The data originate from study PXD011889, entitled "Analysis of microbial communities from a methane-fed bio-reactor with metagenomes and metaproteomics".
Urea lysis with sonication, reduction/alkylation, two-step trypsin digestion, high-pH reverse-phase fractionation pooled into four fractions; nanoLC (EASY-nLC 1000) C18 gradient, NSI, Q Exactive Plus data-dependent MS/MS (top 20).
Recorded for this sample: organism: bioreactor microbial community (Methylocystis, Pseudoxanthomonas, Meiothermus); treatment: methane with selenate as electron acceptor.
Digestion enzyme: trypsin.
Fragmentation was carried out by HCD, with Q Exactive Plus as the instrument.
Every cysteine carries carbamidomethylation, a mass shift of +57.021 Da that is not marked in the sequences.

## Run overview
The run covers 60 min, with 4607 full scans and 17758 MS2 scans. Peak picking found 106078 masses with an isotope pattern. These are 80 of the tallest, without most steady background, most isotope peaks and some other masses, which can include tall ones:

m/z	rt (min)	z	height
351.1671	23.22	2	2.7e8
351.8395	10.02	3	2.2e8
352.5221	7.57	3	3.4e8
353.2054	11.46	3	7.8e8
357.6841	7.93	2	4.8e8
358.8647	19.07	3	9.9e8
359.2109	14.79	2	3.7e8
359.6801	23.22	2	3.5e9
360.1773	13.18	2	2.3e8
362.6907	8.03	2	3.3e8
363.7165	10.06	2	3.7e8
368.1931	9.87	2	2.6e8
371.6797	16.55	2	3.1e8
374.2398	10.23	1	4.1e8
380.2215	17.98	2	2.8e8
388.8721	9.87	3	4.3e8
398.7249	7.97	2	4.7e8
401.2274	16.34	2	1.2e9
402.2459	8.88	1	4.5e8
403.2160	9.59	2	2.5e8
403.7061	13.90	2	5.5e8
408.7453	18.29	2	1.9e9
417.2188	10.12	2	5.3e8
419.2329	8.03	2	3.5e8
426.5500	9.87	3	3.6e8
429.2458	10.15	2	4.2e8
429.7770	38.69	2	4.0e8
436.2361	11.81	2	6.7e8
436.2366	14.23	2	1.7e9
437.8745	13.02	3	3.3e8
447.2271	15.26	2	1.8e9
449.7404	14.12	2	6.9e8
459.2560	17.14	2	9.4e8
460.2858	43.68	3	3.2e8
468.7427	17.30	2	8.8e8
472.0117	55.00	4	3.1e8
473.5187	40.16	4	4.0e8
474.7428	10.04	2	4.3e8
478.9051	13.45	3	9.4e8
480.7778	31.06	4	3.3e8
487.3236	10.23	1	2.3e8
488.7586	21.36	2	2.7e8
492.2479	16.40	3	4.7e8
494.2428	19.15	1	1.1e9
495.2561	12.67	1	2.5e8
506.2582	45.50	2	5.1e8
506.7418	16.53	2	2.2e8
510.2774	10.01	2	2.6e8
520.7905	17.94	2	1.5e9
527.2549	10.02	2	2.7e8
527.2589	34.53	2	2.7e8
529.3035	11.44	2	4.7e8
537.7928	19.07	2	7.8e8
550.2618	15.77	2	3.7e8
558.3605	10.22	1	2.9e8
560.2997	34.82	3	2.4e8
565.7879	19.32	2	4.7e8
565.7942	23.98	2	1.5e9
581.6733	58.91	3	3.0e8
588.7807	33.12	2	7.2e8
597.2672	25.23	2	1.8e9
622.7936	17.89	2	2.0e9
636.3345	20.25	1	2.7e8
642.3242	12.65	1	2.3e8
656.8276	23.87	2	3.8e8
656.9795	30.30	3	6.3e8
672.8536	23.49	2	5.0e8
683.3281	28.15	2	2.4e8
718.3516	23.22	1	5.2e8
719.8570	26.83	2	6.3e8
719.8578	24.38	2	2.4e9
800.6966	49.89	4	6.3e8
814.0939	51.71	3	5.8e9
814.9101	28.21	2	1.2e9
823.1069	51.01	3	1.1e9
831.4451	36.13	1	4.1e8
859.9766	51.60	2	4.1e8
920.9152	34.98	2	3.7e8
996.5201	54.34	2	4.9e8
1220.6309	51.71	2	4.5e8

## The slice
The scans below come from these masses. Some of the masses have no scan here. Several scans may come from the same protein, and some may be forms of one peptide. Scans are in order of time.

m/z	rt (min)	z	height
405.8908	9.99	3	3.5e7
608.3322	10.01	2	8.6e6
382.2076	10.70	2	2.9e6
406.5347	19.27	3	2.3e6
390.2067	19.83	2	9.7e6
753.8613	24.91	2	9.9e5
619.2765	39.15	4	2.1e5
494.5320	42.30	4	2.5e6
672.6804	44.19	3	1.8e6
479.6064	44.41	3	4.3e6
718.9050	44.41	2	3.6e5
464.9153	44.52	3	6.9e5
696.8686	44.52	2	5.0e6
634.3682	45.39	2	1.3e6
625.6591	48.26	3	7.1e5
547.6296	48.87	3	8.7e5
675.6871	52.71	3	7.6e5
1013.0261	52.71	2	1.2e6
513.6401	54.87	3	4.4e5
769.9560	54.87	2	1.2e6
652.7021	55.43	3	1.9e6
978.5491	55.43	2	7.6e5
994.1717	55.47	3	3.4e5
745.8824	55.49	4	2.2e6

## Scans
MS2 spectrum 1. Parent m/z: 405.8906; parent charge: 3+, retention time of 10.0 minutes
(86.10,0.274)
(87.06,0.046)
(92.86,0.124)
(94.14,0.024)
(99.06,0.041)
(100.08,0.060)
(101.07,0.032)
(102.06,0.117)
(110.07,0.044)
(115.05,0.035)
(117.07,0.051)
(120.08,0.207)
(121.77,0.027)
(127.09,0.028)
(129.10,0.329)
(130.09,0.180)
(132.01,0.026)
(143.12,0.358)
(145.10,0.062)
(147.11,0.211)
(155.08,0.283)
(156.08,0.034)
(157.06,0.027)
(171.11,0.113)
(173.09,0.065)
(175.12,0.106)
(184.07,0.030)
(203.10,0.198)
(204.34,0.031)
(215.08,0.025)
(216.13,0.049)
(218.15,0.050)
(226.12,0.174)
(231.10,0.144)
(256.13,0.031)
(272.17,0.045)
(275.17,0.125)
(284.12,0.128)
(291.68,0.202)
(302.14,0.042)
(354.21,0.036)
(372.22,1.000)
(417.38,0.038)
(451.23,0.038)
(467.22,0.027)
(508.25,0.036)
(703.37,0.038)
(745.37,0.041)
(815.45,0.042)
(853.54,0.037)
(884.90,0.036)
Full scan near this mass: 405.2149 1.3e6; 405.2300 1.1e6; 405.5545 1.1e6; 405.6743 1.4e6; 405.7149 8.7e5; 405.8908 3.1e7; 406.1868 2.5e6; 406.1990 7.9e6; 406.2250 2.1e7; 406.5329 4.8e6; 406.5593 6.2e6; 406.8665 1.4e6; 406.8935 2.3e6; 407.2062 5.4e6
First choice: VATELSKDPGAK
Match confidence: confident, 99%
Source protein: a variant or close relative of Parvulin-like PPIase (LMG27198_10050, A0A9W6GSB2, Methylocystis echinoides)
Assigned peaks: 147.11 is y1; 218.15 is y2; 275.17 is y3; 372.22 is y4; 815.45 is y8; 171.11 is b2; 129.10 is y1-H2O; 130.09 is y1-NH3; 354.21 is y4-H2O; 143.12 is a2; 127.09 is internal PG-CO; 145.10 is internal AT-CO; 155.08 is internal PG; 173.09 is internal AT; 203.10 is internal TE-CO; 216.13 is internal SK; 226.12 is internal PGA; 231.10 is internal TE; 86.10 is Imm-L/I; 102.06 is Imm-E

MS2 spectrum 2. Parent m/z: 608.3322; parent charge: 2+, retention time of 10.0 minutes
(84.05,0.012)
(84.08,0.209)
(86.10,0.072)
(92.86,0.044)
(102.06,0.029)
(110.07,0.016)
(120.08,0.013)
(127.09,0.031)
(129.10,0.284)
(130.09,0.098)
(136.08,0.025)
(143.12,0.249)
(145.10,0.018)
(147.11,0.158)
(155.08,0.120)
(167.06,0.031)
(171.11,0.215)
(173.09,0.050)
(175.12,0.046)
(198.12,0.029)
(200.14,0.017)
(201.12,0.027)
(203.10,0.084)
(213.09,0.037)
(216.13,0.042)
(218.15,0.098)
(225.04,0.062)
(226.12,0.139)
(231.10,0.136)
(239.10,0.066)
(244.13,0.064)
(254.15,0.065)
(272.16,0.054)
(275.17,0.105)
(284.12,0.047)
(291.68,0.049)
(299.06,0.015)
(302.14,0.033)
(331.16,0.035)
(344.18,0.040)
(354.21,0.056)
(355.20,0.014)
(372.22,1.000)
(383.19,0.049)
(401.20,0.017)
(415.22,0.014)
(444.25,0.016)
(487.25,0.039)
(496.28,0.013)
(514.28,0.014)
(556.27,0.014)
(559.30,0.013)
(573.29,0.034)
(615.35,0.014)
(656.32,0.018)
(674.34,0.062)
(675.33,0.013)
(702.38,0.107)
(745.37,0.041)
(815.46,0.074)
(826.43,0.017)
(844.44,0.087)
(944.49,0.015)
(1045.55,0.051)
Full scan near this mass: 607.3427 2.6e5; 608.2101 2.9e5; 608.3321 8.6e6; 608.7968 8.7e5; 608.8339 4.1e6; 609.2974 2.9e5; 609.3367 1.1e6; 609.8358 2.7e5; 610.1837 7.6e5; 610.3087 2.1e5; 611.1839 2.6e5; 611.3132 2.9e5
The same neutral mass as scan 1, in a different charge state and at about the same time. Shared peaks include that scan's b2, y1, y2, y3, y4 and y8.
First choice: VATELSKDPGAK
Match confidence: confident, 99%
Source protein: a variant or close relative of Parvulin-like PPIase (LMG27198_10050, A0A9W6GSB2, Methylocystis echinoides)
Assigned peaks: 147.11 is y1; 218.15 is y2; 275.17 is y3; 372.22 is y4; 487.25 is y5; 615.35 is y6; 702.38 is y7; 815.46 is y8; 1045.55 is y10; 171.11 is b2; 272.16 is b3; 401.20 is b4; 844.44 is b8; 129.10 is y1-H2O; 130.09 is y1-NH3; 200.14 is y2-H2O; 201.12 is y2-NH3; 354.21 is y4-H2O; 355.20 is y4-NH3; 254.15 is b3-H2O; 383.19 is b4-H2O; 496.28 is b5-H2O; 826.43 is b8-H2O; 143.12 is a2; 127.09 is internal PG-CO; 145.10 is internal AT-CO; 155.08 is internal PG; 173.09 is internal AT; 198.12 is internal SK-H2O; 203.10 is internal TE-CO; 213.09 is internal DP; 216.13 is internal SK; 226.12 is internal PGA; 231.10 is internal TE; 244.13 is internal KD; 284.12 is internal ATE-H2O; 302.14 is internal ATE; 331.16 is internal SKD; 344.18 is internal TEL; 415.22 is internal ATEL; 444.25 is internal LSKD; 84.05 is Imm-E-H2O; 84.08 is Imm-K-NH3; 86.10 is Imm-L/I; 102.06 is Imm-E

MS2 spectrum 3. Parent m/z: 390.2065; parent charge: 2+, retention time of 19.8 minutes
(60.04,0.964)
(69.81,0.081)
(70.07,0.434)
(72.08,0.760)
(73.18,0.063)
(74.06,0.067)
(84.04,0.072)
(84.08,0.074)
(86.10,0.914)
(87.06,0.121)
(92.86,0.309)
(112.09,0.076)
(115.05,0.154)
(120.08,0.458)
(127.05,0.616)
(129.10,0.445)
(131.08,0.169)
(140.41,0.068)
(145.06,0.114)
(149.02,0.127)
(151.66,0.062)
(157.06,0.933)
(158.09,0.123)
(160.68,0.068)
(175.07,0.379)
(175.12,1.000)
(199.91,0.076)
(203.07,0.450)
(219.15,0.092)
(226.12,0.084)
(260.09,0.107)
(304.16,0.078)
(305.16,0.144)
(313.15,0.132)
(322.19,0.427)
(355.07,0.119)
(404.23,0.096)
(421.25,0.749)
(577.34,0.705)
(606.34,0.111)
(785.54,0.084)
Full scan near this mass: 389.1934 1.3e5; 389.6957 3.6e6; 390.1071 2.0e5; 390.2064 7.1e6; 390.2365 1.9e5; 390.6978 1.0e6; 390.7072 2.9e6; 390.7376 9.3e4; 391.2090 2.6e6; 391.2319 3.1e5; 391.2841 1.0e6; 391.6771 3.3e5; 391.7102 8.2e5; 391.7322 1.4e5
First choice: SDGVVFR
Match confidence: fairly confident, 85%
Source protein: Extracellular solute-binding protein family 5 (Mrub_2658, D3PN81, Meiothermus ruber)
Assigned peaks: 175.12 is y1; 322.19 is y2; 421.25 is y3; 577.34 is y5; 203.07 is b2; 260.09 is b3; 158.09 is y1-NH3; 305.16 is y2-NH3; 404.23 is y3-NH3; 60.04 is a1; 175.07 is a2; 72.08 is Imm-V; 112.09 is Imm-R-NH3; 120.08 is Imm-F

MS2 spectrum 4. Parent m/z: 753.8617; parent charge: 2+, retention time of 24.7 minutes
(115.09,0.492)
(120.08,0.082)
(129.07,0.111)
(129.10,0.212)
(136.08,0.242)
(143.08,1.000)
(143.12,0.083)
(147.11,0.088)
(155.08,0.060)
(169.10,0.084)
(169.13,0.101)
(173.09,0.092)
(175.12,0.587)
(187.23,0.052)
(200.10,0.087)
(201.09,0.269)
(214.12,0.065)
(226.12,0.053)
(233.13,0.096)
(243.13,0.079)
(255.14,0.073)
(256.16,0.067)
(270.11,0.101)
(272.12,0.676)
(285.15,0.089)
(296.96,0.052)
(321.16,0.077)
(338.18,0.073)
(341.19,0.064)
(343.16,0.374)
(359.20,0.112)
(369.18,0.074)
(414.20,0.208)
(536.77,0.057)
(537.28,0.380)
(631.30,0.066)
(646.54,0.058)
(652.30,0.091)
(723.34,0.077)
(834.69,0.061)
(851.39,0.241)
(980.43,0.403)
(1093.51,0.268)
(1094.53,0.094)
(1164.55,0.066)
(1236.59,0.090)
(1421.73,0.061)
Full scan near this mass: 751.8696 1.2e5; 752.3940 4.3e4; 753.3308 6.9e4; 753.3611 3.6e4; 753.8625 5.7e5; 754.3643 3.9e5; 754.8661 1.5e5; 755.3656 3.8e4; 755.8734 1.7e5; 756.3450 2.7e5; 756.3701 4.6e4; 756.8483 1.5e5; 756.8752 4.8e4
First choice: AAEAALEQADAQYR
Match confidence: confident, 99%
Source protein: Histidine kinase (LMG27198_31540, A0A9W6LT52, Methylocystis echinoides)
Assigned peaks: 175.12 is y1; 338.18 is y2; 537.28 is y4; 652.30 is y5; 723.34 is y6; 851.39 is y7; 980.43 is y8; 1093.51 is y9; 1164.55 is y10; 143.08 is b2; 272.12 is b3; 343.16 is b4; 414.20 is b5; 321.16 is y2-NH3; 115.09 is a2; 173.09 is internal AE-CO; 200.10 is internal QA; 201.09 is internal AE; 243.13 is internal LE; 256.16 is internal AAL; 136.08 is Imm-Y

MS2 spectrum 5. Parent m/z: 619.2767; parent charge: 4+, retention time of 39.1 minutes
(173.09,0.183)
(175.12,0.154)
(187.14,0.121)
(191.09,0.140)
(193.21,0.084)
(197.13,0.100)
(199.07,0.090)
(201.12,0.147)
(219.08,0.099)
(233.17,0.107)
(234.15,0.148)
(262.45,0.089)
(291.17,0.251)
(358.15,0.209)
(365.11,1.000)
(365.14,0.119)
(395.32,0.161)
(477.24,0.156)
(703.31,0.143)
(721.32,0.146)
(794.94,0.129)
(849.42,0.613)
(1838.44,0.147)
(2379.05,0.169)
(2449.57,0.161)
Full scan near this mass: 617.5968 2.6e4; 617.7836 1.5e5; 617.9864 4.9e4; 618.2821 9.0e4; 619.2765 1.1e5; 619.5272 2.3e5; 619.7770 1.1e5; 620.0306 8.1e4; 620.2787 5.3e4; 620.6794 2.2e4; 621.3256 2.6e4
First choice: YGHYSLAAESMYDHPFQWGSK
Match confidence: fairly confident, 90%
Source protein: Cytochrome c oxidase, cbb3-type subunit II (fixO, A0A9W6LT53, Methylocystis echinoides)
Assigned peaks: 234.15 is y2; 291.17 is y3; 477.24 is y4; 849.42 is y7; 358.15 is b3; 721.32 is b6; 703.31 is b6-H2O

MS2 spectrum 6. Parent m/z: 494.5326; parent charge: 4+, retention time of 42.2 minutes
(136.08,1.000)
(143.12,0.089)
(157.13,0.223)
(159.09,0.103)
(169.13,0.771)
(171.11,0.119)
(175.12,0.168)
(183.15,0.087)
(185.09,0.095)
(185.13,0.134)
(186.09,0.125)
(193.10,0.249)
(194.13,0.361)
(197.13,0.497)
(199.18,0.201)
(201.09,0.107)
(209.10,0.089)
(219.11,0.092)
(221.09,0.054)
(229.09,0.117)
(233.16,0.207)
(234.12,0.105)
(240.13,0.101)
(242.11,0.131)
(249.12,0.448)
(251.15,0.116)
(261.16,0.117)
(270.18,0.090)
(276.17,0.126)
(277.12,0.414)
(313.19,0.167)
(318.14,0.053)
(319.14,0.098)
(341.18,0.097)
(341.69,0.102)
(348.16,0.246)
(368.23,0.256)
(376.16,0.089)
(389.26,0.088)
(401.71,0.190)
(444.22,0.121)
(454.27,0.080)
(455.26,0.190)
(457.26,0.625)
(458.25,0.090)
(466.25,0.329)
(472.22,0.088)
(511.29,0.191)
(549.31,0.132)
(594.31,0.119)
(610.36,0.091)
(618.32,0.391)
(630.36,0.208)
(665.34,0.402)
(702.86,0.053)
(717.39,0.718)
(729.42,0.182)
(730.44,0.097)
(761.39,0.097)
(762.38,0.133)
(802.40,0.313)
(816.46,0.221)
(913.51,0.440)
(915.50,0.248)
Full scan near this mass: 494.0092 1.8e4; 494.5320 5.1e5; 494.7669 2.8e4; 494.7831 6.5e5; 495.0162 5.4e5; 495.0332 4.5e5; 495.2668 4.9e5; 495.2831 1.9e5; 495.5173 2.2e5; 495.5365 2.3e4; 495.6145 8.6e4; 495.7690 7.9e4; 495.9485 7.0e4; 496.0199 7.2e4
First choice: VAGREVALGAHPVGTDLRR via the M+1 peak
Match confidence: tentative, 50%
Source protein: Glucosylglycerol-phosphate synthase (QE383_002312, A0AAW8GG41, Pseudoxanthomonas winnipegensis), if the peptide is right
Assigned peaks: 175.12 is y1; 717.39 is y6; 816.46 is y7; 913.51 is y8; 457.26 is y8^2; 171.11 is b2; 143.12 is a2

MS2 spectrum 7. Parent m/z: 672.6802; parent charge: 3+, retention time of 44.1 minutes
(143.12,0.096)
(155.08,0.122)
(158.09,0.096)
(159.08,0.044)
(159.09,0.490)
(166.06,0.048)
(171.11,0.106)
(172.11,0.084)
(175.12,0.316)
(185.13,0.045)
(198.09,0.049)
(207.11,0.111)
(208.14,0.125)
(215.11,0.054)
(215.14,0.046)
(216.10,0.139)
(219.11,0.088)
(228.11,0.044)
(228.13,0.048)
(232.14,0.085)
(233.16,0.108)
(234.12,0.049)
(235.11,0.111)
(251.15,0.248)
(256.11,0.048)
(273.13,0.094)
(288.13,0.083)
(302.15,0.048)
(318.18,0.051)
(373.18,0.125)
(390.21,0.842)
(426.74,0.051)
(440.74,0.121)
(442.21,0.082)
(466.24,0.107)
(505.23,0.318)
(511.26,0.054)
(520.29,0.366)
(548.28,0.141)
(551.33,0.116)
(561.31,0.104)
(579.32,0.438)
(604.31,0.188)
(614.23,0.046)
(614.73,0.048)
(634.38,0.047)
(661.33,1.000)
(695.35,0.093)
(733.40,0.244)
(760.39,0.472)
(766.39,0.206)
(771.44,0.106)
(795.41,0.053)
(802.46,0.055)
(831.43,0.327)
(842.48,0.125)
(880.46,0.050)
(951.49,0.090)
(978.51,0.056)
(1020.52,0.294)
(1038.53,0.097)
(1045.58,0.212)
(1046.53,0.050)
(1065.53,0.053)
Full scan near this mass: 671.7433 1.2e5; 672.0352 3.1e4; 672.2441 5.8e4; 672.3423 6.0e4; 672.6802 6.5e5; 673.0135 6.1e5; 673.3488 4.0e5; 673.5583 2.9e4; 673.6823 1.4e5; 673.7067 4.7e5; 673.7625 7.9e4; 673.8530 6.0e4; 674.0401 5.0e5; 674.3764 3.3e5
First choice: not identified

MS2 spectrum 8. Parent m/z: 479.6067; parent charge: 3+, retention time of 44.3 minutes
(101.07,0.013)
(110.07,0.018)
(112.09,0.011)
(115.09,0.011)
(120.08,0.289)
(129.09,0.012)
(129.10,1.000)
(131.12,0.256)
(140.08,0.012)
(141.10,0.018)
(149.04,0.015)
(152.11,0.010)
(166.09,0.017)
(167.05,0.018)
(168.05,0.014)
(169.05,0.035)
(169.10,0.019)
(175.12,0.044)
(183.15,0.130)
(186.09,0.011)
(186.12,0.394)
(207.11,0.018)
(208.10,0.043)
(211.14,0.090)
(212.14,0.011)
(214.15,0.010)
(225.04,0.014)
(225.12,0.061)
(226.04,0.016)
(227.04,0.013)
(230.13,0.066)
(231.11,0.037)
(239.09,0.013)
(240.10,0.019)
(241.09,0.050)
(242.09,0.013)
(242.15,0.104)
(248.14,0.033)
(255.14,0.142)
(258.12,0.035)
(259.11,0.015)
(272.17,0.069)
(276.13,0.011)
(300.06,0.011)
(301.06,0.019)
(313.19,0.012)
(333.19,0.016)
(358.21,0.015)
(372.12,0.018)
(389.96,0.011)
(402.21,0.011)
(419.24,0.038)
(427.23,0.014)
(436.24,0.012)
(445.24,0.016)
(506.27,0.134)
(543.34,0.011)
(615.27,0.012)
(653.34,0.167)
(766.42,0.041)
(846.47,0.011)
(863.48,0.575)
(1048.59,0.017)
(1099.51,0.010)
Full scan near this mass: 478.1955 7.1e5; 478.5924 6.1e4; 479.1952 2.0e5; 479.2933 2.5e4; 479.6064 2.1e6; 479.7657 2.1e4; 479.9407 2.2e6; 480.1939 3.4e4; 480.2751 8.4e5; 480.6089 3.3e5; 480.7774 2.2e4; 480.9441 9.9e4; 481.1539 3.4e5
First choice: IQFGKPLFSFPR
Match confidence: confident, 99%
Source protein: Acyl-CoA dehydrogenase (F7D13_08455, A0ABX6EIU7, Methylocystis rosea)
Assigned peaks: 175.12 is y1; 272.17 is y2; 419.24 is y3; 506.27 is y4; 653.34 is y5; 766.42 is y6; 863.48 is y7; 1048.59 is y9; 242.15 is b2; 255.14 is y2-NH3; 402.21 is y3-NH3; 225.12 is b2-NH3; 214.15 is a2; 333.19 is internal FGK; 358.21 is internal PLF; 101.07 is Imm-Q; 112.09 is Imm-R-NH3; 120.08 is Imm-F

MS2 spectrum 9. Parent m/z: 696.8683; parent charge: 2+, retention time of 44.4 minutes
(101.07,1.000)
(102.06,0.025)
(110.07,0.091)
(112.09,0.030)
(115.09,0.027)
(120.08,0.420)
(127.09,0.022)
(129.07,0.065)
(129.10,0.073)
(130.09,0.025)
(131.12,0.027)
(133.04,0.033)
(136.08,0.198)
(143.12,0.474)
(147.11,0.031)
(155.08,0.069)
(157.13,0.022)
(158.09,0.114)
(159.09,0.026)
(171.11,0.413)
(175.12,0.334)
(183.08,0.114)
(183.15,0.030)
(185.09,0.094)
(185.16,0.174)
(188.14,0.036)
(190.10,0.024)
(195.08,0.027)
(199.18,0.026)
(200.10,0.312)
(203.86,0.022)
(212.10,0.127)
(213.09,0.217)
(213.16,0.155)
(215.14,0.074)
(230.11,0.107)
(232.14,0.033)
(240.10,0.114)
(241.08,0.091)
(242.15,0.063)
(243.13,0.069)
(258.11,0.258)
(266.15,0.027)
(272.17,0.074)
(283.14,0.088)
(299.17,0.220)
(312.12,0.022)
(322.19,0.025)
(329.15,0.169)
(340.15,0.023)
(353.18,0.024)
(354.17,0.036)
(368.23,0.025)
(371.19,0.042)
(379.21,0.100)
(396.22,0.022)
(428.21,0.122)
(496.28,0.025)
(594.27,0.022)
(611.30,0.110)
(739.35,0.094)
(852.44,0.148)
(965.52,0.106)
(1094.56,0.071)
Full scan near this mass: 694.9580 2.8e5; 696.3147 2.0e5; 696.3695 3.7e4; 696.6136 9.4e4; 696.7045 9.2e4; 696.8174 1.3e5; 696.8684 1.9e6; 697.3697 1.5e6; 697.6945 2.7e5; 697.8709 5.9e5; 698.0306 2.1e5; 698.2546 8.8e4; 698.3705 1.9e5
First choice: VAQEILQTMGFR
Match confidence: confident, 99%
Source protein: 4-hydroxy-3-methylbut-2-en-1-yl diphosphate synthase (flavodoxin) (ispG, A0A9W6GR36, Methylocystis echinoides)
Assigned peaks: 175.12 is y1; 322.19 is y2; 379.21 is y3; 611.30 is y5; 739.35 is y6; 852.44 is y7; 965.52 is y8; 1094.56 is y9; 171.11 is b2; 299.17 is b3; 428.21 is b4; 158.09 is y1-NH3; 594.27 is y5-NH3; 143.12 is a2; 329.15 is internal AQE; 353.18 is internal QEI-H2O; 371.19 is internal QEI; 101.07 is Imm-Q; 102.06 is Imm-E; 112.09 is Imm-R-NH3; 120.08 is Imm-F

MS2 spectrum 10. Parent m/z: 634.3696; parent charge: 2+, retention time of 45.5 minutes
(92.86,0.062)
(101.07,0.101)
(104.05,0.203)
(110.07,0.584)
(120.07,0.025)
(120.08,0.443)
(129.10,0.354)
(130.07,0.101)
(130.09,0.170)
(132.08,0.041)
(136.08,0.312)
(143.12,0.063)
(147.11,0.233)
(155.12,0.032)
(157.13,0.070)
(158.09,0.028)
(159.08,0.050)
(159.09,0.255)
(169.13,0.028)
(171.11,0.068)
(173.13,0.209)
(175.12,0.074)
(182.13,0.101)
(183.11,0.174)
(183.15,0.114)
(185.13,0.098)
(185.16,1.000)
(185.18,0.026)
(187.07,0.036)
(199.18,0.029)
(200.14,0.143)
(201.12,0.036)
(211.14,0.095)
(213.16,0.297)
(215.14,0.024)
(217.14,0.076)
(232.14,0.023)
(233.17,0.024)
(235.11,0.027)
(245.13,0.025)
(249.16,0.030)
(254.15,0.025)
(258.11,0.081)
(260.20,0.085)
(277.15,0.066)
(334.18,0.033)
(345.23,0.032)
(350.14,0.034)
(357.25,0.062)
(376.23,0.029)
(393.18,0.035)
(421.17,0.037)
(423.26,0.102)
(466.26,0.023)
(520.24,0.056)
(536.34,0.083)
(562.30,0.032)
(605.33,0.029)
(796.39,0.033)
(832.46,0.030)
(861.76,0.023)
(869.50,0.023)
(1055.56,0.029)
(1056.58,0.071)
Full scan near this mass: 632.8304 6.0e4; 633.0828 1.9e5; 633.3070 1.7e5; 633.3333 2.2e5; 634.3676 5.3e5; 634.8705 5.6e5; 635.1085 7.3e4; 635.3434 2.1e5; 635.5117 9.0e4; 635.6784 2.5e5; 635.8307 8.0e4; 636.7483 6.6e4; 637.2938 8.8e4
First choice: LVADAYVLYLK
Match confidence: confident, 99%
Source protein: Ferritin/DPS domain-containing protein (LMG27198_04020, A0A9W6GR98, Methylocystis echinoides)
Assigned peaks: 147.11 is y1; 260.20 is y2; 423.26 is y3; 536.34 is y4; 869.50 is y7; 213.16 is b2; 129.10 is y1-H2O; 130.09 is y1-NH3; 185.16 is a2; 258.11 is internal ADA; 334.18 is internal AYV; 350.14 is internal DAY; 421.17 is internal ADAY; 136.08 is Imm-Y

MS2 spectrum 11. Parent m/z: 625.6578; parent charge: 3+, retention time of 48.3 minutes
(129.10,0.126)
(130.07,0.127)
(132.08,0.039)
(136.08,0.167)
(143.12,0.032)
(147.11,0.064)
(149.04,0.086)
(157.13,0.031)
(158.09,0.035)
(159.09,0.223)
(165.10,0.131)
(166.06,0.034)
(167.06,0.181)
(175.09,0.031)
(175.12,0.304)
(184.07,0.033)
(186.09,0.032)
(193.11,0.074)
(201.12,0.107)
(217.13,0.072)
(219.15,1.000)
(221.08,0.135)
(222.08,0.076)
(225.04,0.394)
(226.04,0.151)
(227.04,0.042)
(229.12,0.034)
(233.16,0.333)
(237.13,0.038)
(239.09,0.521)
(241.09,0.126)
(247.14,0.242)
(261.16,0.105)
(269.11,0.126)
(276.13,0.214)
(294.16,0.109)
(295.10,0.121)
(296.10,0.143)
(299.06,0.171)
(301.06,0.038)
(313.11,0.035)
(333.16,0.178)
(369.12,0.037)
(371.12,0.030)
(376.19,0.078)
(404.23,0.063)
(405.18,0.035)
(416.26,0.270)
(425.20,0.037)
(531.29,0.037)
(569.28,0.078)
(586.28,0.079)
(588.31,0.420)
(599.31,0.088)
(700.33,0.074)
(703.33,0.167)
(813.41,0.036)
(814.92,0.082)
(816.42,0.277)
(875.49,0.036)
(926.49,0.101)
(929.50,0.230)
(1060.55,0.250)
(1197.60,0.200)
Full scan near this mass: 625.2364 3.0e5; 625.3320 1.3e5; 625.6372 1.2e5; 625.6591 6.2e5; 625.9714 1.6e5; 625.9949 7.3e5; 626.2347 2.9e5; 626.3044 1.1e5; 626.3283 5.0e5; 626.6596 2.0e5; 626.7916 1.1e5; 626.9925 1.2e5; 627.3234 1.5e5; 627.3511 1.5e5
First choice: FVFQGVHMILDGDLQR
Match confidence: confident, 99%
Source protein: Cobalamin biosynthesis protein CobW (LMG27198_16880, A0A9W6GTE4, Methylocystis echinoides)
Assigned peaks: 175.12 is y1; 416.26 is y3; 531.29 is y4; 588.31 is y5; 703.33 is y6; 816.42 is y7; 929.50 is y8; 1060.55 is y9; 1197.60 is y10; 599.31 is y10^2; 814.92 is y14^2; 247.14 is b2; 158.09 is y1-NH3; 219.15 is a2; 186.09 is internal QG; 201.12 is internal LD-CO; 229.12 is internal LD; 237.13 is internal VH; 269.11 is internal HM; 276.13 is internal FQ; 294.16 is internal GVH; 333.16 is internal FQG; 425.20 is internal GVHM

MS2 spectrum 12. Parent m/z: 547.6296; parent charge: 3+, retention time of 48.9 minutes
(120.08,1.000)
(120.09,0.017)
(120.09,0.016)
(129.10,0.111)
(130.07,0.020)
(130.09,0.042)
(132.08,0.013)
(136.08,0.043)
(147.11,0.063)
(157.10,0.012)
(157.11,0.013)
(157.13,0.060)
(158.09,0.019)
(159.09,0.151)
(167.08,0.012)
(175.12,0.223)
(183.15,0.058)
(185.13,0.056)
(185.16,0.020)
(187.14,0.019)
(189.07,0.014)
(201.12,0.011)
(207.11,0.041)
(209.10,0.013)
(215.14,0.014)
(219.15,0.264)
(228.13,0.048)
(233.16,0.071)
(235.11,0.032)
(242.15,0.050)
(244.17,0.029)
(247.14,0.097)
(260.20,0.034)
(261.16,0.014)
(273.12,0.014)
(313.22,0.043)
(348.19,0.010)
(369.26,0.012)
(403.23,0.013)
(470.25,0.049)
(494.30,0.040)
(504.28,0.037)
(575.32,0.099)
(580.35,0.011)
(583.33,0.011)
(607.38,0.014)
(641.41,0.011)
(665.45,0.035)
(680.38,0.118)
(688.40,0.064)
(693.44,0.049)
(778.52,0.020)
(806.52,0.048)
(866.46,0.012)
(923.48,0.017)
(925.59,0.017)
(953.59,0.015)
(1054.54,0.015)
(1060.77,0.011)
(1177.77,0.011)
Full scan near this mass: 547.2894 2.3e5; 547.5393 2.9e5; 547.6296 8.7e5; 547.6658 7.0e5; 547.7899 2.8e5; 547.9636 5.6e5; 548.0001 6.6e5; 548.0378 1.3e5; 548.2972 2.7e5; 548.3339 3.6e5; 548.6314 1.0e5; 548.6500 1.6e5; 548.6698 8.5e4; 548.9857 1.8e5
First choice: FVLAGVMGWPIAHSR
Match confidence: confident, 99%
Source protein: Shikimate dehydrogenase (NADP(+)) (aroE, A0A9W6GRG8, Methylocystis echinoides)
Assigned peaks: 175.12 is y1; 470.25 is y4; 583.33 is y5; 680.38 is y6; 866.46 is y7; 923.48 is y8; 247.14 is b2; 157.11 is y1-H2O; 158.09 is y1-NH3; 219.15 is a2; 129.10 is internal GV-CO; 157.10 is internal GV; 157.13 is internal LA-CO; 185.13 is internal LA; 189.07 is internal MG; 209.10 is internal AH; 228.13 is internal AGV; 242.15 is internal LAG; 120.08 is Imm-F; 159.09 is Imm-W

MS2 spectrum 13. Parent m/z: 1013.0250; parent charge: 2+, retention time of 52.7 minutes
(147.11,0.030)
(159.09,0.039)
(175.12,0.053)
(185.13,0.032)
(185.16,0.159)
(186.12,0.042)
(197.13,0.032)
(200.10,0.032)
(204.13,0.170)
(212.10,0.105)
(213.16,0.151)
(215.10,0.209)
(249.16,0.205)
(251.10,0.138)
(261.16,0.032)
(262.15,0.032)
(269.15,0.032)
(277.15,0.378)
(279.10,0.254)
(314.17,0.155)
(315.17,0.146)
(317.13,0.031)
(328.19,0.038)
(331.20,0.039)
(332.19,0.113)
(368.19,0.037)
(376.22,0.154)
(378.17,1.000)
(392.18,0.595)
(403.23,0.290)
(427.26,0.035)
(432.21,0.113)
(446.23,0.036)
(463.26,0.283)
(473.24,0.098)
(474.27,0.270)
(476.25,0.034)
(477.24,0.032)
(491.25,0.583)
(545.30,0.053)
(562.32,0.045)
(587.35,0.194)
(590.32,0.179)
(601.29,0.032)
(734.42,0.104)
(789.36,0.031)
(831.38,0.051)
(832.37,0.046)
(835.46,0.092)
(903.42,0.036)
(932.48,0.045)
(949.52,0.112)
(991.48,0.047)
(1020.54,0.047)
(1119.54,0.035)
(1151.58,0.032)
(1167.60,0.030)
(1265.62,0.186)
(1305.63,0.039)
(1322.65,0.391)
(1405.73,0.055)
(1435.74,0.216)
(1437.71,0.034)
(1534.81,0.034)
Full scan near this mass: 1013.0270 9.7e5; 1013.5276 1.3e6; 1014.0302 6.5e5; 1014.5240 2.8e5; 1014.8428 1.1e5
First choice: VDYLVIGGGMANTFLAAQGK
Match confidence: confident, 99%
Source protein: Phosphoglycerate kinase (pgk, A0A9W6GQ44, Methylocystis echinoides)
Assigned peaks: 147.11 is y1; 204.13 is y2; 332.19 is y3; 403.23 is y4; 474.27 is y5; 587.35 is y6; 734.42 is y7; 835.46 is y8; 949.52 is y9; 1020.54 is y10; 1151.58 is y11; 1265.62 is y13; 1322.65 is y14; 1435.74 is y15; 1534.81 is y16; 215.10 is b2; 378.17 is b3; 491.25 is b4; 590.32 is b5; 186.12 is y2-H2O; 315.17 is y3-NH3; 932.48 is y9-NH3; 1305.63 is y14-NH3; 473.24 is b4-H2O; 463.26 is a4; 562.32 is a5; 185.13 is internal LA; 185.16 is internal LV-CO; 200.10 is internal AQ; 213.16 is internal LV; 249.16 is internal YL-CO; 251.10 is internal DY-CO; 261.16 is internal FL; 277.15 is internal YL; 279.10 is internal DY; 317.13 is internal MAN; 376.22 is internal YLV; 392.18 is internal DYL; 476.25 is internal NTFL

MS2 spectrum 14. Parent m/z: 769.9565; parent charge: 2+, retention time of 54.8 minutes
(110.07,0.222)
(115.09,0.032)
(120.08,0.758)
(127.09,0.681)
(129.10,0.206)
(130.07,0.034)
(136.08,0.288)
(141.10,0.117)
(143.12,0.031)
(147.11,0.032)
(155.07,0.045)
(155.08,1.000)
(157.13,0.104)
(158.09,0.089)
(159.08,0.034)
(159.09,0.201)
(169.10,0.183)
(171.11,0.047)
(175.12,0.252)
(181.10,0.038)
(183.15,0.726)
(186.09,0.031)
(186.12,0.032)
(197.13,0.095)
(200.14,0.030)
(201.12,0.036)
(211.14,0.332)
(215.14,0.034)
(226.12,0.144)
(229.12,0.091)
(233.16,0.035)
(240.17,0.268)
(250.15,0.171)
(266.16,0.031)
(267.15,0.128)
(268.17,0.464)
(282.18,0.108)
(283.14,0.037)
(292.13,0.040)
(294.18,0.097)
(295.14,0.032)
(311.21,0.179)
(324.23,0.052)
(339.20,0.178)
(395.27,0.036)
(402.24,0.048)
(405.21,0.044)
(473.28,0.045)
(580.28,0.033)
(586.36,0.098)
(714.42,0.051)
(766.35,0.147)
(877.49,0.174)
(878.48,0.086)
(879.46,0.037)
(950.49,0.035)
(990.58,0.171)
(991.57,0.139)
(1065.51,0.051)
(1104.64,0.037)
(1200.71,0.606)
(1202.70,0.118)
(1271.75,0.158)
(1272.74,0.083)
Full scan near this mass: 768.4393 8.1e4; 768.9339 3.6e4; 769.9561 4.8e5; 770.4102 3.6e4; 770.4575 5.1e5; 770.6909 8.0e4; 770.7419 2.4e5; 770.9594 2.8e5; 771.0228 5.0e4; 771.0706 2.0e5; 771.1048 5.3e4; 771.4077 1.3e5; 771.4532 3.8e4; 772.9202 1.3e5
First choice: GPIAPILYQLAGGLR
Match confidence: confident, 99%
Source protein: Inosine-5'-monophosphate dehydrogenase (guaB, A0A9W6LS20, Methylocystis echinoides)
Assigned peaks: 175.12 is y1; 402.24 is y4; 473.28 is y5; 586.36 is y6; 714.42 is y7; 877.49 is y8; 990.58 is y9; 1200.71 is y11; 1271.75 is y12; 155.08 is b2; 268.17 is b3; 339.20 is b4; 158.09 is y1-NH3; 250.15 is b3-H2O; 127.09 is a2; 240.17 is a3; 311.21 is a4; 141.10 is internal AP-CO; 143.12 is internal GL-CO; 169.10 is internal AP; 171.11 is internal GL; 183.15 is internal PI-CO; 186.09 is internal AGG; 211.14 is internal PI; 282.18 is internal PIA; 292.13 is internal YQ; 324.23 is internal PIL; 395.27 is internal IAPI; 405.21 is internal LYQ; 136.08 is Imm-Y

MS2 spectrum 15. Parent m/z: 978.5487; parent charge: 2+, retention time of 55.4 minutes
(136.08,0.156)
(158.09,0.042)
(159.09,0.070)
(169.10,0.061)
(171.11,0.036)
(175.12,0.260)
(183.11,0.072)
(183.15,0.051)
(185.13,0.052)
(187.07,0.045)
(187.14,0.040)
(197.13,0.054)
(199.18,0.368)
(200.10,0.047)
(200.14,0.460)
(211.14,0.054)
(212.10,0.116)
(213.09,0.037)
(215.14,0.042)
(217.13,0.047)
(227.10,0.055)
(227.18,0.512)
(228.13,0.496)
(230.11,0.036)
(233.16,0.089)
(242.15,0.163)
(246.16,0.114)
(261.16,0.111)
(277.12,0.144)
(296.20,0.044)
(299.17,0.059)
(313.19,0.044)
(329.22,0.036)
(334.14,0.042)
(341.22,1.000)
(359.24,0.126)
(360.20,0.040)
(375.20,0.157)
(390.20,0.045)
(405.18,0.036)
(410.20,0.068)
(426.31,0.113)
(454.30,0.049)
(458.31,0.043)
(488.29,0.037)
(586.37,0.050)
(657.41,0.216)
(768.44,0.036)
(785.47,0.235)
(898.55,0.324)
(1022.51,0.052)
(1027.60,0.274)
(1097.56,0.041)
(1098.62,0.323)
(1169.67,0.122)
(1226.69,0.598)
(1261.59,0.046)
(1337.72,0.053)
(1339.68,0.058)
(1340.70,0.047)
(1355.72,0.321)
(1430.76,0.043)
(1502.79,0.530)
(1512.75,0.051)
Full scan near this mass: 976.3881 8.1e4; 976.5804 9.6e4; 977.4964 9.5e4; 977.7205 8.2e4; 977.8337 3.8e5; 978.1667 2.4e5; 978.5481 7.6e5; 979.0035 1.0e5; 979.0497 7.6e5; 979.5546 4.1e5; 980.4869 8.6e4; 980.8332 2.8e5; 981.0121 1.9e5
First choice: ILNIFEGAAEIQAQVIAR
Match confidence: confident, 99%
Source protein: Acyl-CoA dehydrogenase (F7D13_08455, A0ABX6EIU7, Methylocystis rosea)
Assigned peaks: 175.12 is y1; 246.16 is y2; 359.24 is y3; 458.31 is y4; 586.37 is y5; 657.41 is y6; 785.47 is y7; 898.55 is y8; 1027.60 is y9; 1098.62 is y10; 1169.67 is y11; 1226.69 is y12; 1355.72 is y13; 1502.79 is y14; 227.18 is b2; 341.22 is b3; 454.30 is b4; 158.09 is y1-NH3; 768.44 is y7-NH3; 1337.72 is y13-H2O; 199.18 is a2; 426.31 is a4; 185.13 is internal IA; 187.07 is internal EG; 200.10 is internal QA; 200.14 is internal LN-CO; 228.13 is internal LN; 233.16 is internal IF-CO; 242.15 is internal IQ; 261.16 is internal IF; 277.12 is internal FE; 299.17 is internal AQV; 313.19 is internal IQA; 334.14 is internal FEG; 375.20 is internal NIF; 390.20 is internal IFE; 488.29 is internal LNIF

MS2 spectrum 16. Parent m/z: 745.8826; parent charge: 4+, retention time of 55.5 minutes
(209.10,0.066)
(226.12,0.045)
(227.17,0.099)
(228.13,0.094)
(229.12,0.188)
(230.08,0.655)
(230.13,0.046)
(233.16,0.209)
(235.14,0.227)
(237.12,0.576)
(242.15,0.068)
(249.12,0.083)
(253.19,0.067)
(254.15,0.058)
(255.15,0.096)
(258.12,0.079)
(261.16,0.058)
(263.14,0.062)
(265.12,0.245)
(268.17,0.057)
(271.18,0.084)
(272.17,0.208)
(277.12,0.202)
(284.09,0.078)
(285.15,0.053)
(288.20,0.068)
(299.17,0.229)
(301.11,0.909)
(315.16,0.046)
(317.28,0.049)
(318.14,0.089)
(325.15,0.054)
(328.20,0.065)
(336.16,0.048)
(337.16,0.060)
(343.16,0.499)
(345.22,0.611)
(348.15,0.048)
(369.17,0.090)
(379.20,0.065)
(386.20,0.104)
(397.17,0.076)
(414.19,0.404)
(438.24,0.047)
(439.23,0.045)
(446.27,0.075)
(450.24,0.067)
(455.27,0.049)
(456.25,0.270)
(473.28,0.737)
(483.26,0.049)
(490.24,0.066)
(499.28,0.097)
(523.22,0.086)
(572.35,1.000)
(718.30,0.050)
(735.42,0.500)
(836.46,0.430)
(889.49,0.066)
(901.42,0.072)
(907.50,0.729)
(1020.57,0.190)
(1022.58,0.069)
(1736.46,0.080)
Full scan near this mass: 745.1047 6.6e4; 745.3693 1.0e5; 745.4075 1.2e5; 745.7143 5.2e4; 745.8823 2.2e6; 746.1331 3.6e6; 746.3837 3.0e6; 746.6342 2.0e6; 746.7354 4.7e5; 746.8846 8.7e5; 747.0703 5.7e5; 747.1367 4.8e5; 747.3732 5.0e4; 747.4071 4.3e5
First choice: IANDLFEADQHAAHGLAWLATYVQGLR
Match confidence: fairly confident, 90%
Source protein: Acyl-CoA dehydrogenase (F7D13_08455, A0ABX6EIU7, Methylocystis rosea)
Assigned peaks: 288.20 is y2; 345.22 is y3; 473.28 is y4; 572.35 is y5; 735.42 is y6; 836.46 is y7; 907.50 is y8; 1020.57 is y9; 299.17 is b3; 414.19 is b4; 328.20 is y3-NH3; 455.27 is y4-H2O; 456.25 is y4-NH3; 889.49 is y8-H2O; 397.17 is b4-NH3; 271.18 is a3; 386.20 is a4; 209.10 is internal HA; 228.13 is internal VQ; 229.12 is internal DL; 230.08 is internal ND; 230.13 is internal AW-CO; 233.16 is internal LF-CO; 235.14 is internal YV-CO; 237.12 is internal TY-CO; 242.15 is internal GLA; 249.12 is internal FE-CO; 258.12 is internal AW; 261.16 is internal LF; 263.14 is internal YV; 265.12 is internal TY; 277.12 is internal FE; 285.15 is internal VQG; 301.11 is internal AND; 343.16 is internal NDL; 348.15 is internal FEA; 379.20 is internal AHGL

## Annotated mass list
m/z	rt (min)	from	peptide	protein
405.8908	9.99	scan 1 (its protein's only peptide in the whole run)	VATELSKDPGAK	a variant or close relative of Parvulin-like PPIase (A0A9W6GSB2) (rests on one peptide)
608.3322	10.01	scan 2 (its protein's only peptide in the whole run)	VATELSKDPGAK	a variant or close relative of Parvulin-like PPIase (A0A9W6GSB2) (rests on one peptide)
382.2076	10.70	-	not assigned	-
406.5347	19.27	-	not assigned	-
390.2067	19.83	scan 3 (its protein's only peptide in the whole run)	SDGVVFR	Extracellular solute-binding protein family 5 (D3PN81) (rests on one peptide)
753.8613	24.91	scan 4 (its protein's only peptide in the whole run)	AAEAALEQADAQYR	Histidine kinase (A0A9W6LT52) (rests on one peptide)
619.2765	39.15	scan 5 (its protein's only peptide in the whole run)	YGHYSLAAESMYDHPFQWGSK	fixO (rests on one peptide)
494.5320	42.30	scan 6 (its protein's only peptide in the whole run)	VAGREVALGAHPVGTDLRR via the M+1 peak (uncertain)	Glucosylglycerol-phosphate synthase (A0AAW8GG41), if the peptide is right (rests on one peptide)
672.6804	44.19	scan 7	not assigned	-
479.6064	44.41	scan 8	IQFGKPLFSFPR	Acyl-CoA dehydrogenase (A0ABX6EIU7)
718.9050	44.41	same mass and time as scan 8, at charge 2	IQFGKPLFSFPR	Acyl-CoA dehydrogenase (A0ABX6EIU7)
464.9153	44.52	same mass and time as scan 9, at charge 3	VAQEILQTMGFR	ispG
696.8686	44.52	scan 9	VAQEILQTMGFR	ispG
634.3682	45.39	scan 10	LVADAYVLYLK	Ferritin/DPS domain-containing protein (A0A9W6GR98)
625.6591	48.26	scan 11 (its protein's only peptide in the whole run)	FVFQGVHMILDGDLQR	Cobalamin biosynthesis protein CobW (A0A9W6GTE4) (rests on one peptide)
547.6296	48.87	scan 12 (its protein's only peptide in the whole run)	FVLAGVMGWPIAHSR	aroE (rests on one peptide)
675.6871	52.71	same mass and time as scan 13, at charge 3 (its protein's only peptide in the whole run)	VDYLVIGGGMANTFLAAQGK	pgk (rests on one peptide)
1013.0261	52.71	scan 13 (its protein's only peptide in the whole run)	VDYLVIGGGMANTFLAAQGK	pgk (rests on one peptide)
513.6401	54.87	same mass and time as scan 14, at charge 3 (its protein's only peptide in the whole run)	GPIAPILYQLAGGLR	guaB (rests on one peptide)
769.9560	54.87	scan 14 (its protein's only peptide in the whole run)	GPIAPILYQLAGGLR	guaB (rests on one peptide)
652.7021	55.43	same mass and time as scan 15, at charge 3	ILNIFEGAAEIQAQVIAR	Acyl-CoA dehydrogenase (A0ABX6EIU7)
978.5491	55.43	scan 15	ILNIFEGAAEIQAQVIAR	Acyl-CoA dehydrogenase (A0ABX6EIU7)
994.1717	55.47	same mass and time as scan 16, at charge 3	IANDLFEADQHAAHGLAWLATYVQGLR	Acyl-CoA dehydrogenase (A0ABX6EIU7)
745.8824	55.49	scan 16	IANDLFEADQHAAHGLAWLATYVQGLR	Acyl-CoA dehydrogenase (A0ABX6EIU7)

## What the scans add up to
- Scans 8, 15 and 16: 3 peptides of Acyl-CoA dehydrogenase (F7D13_08455, A0ABX6EIU7, Methylocystis rosea). These scans cover residues 46-72, 446-457 and 535-552 of its 557 residues.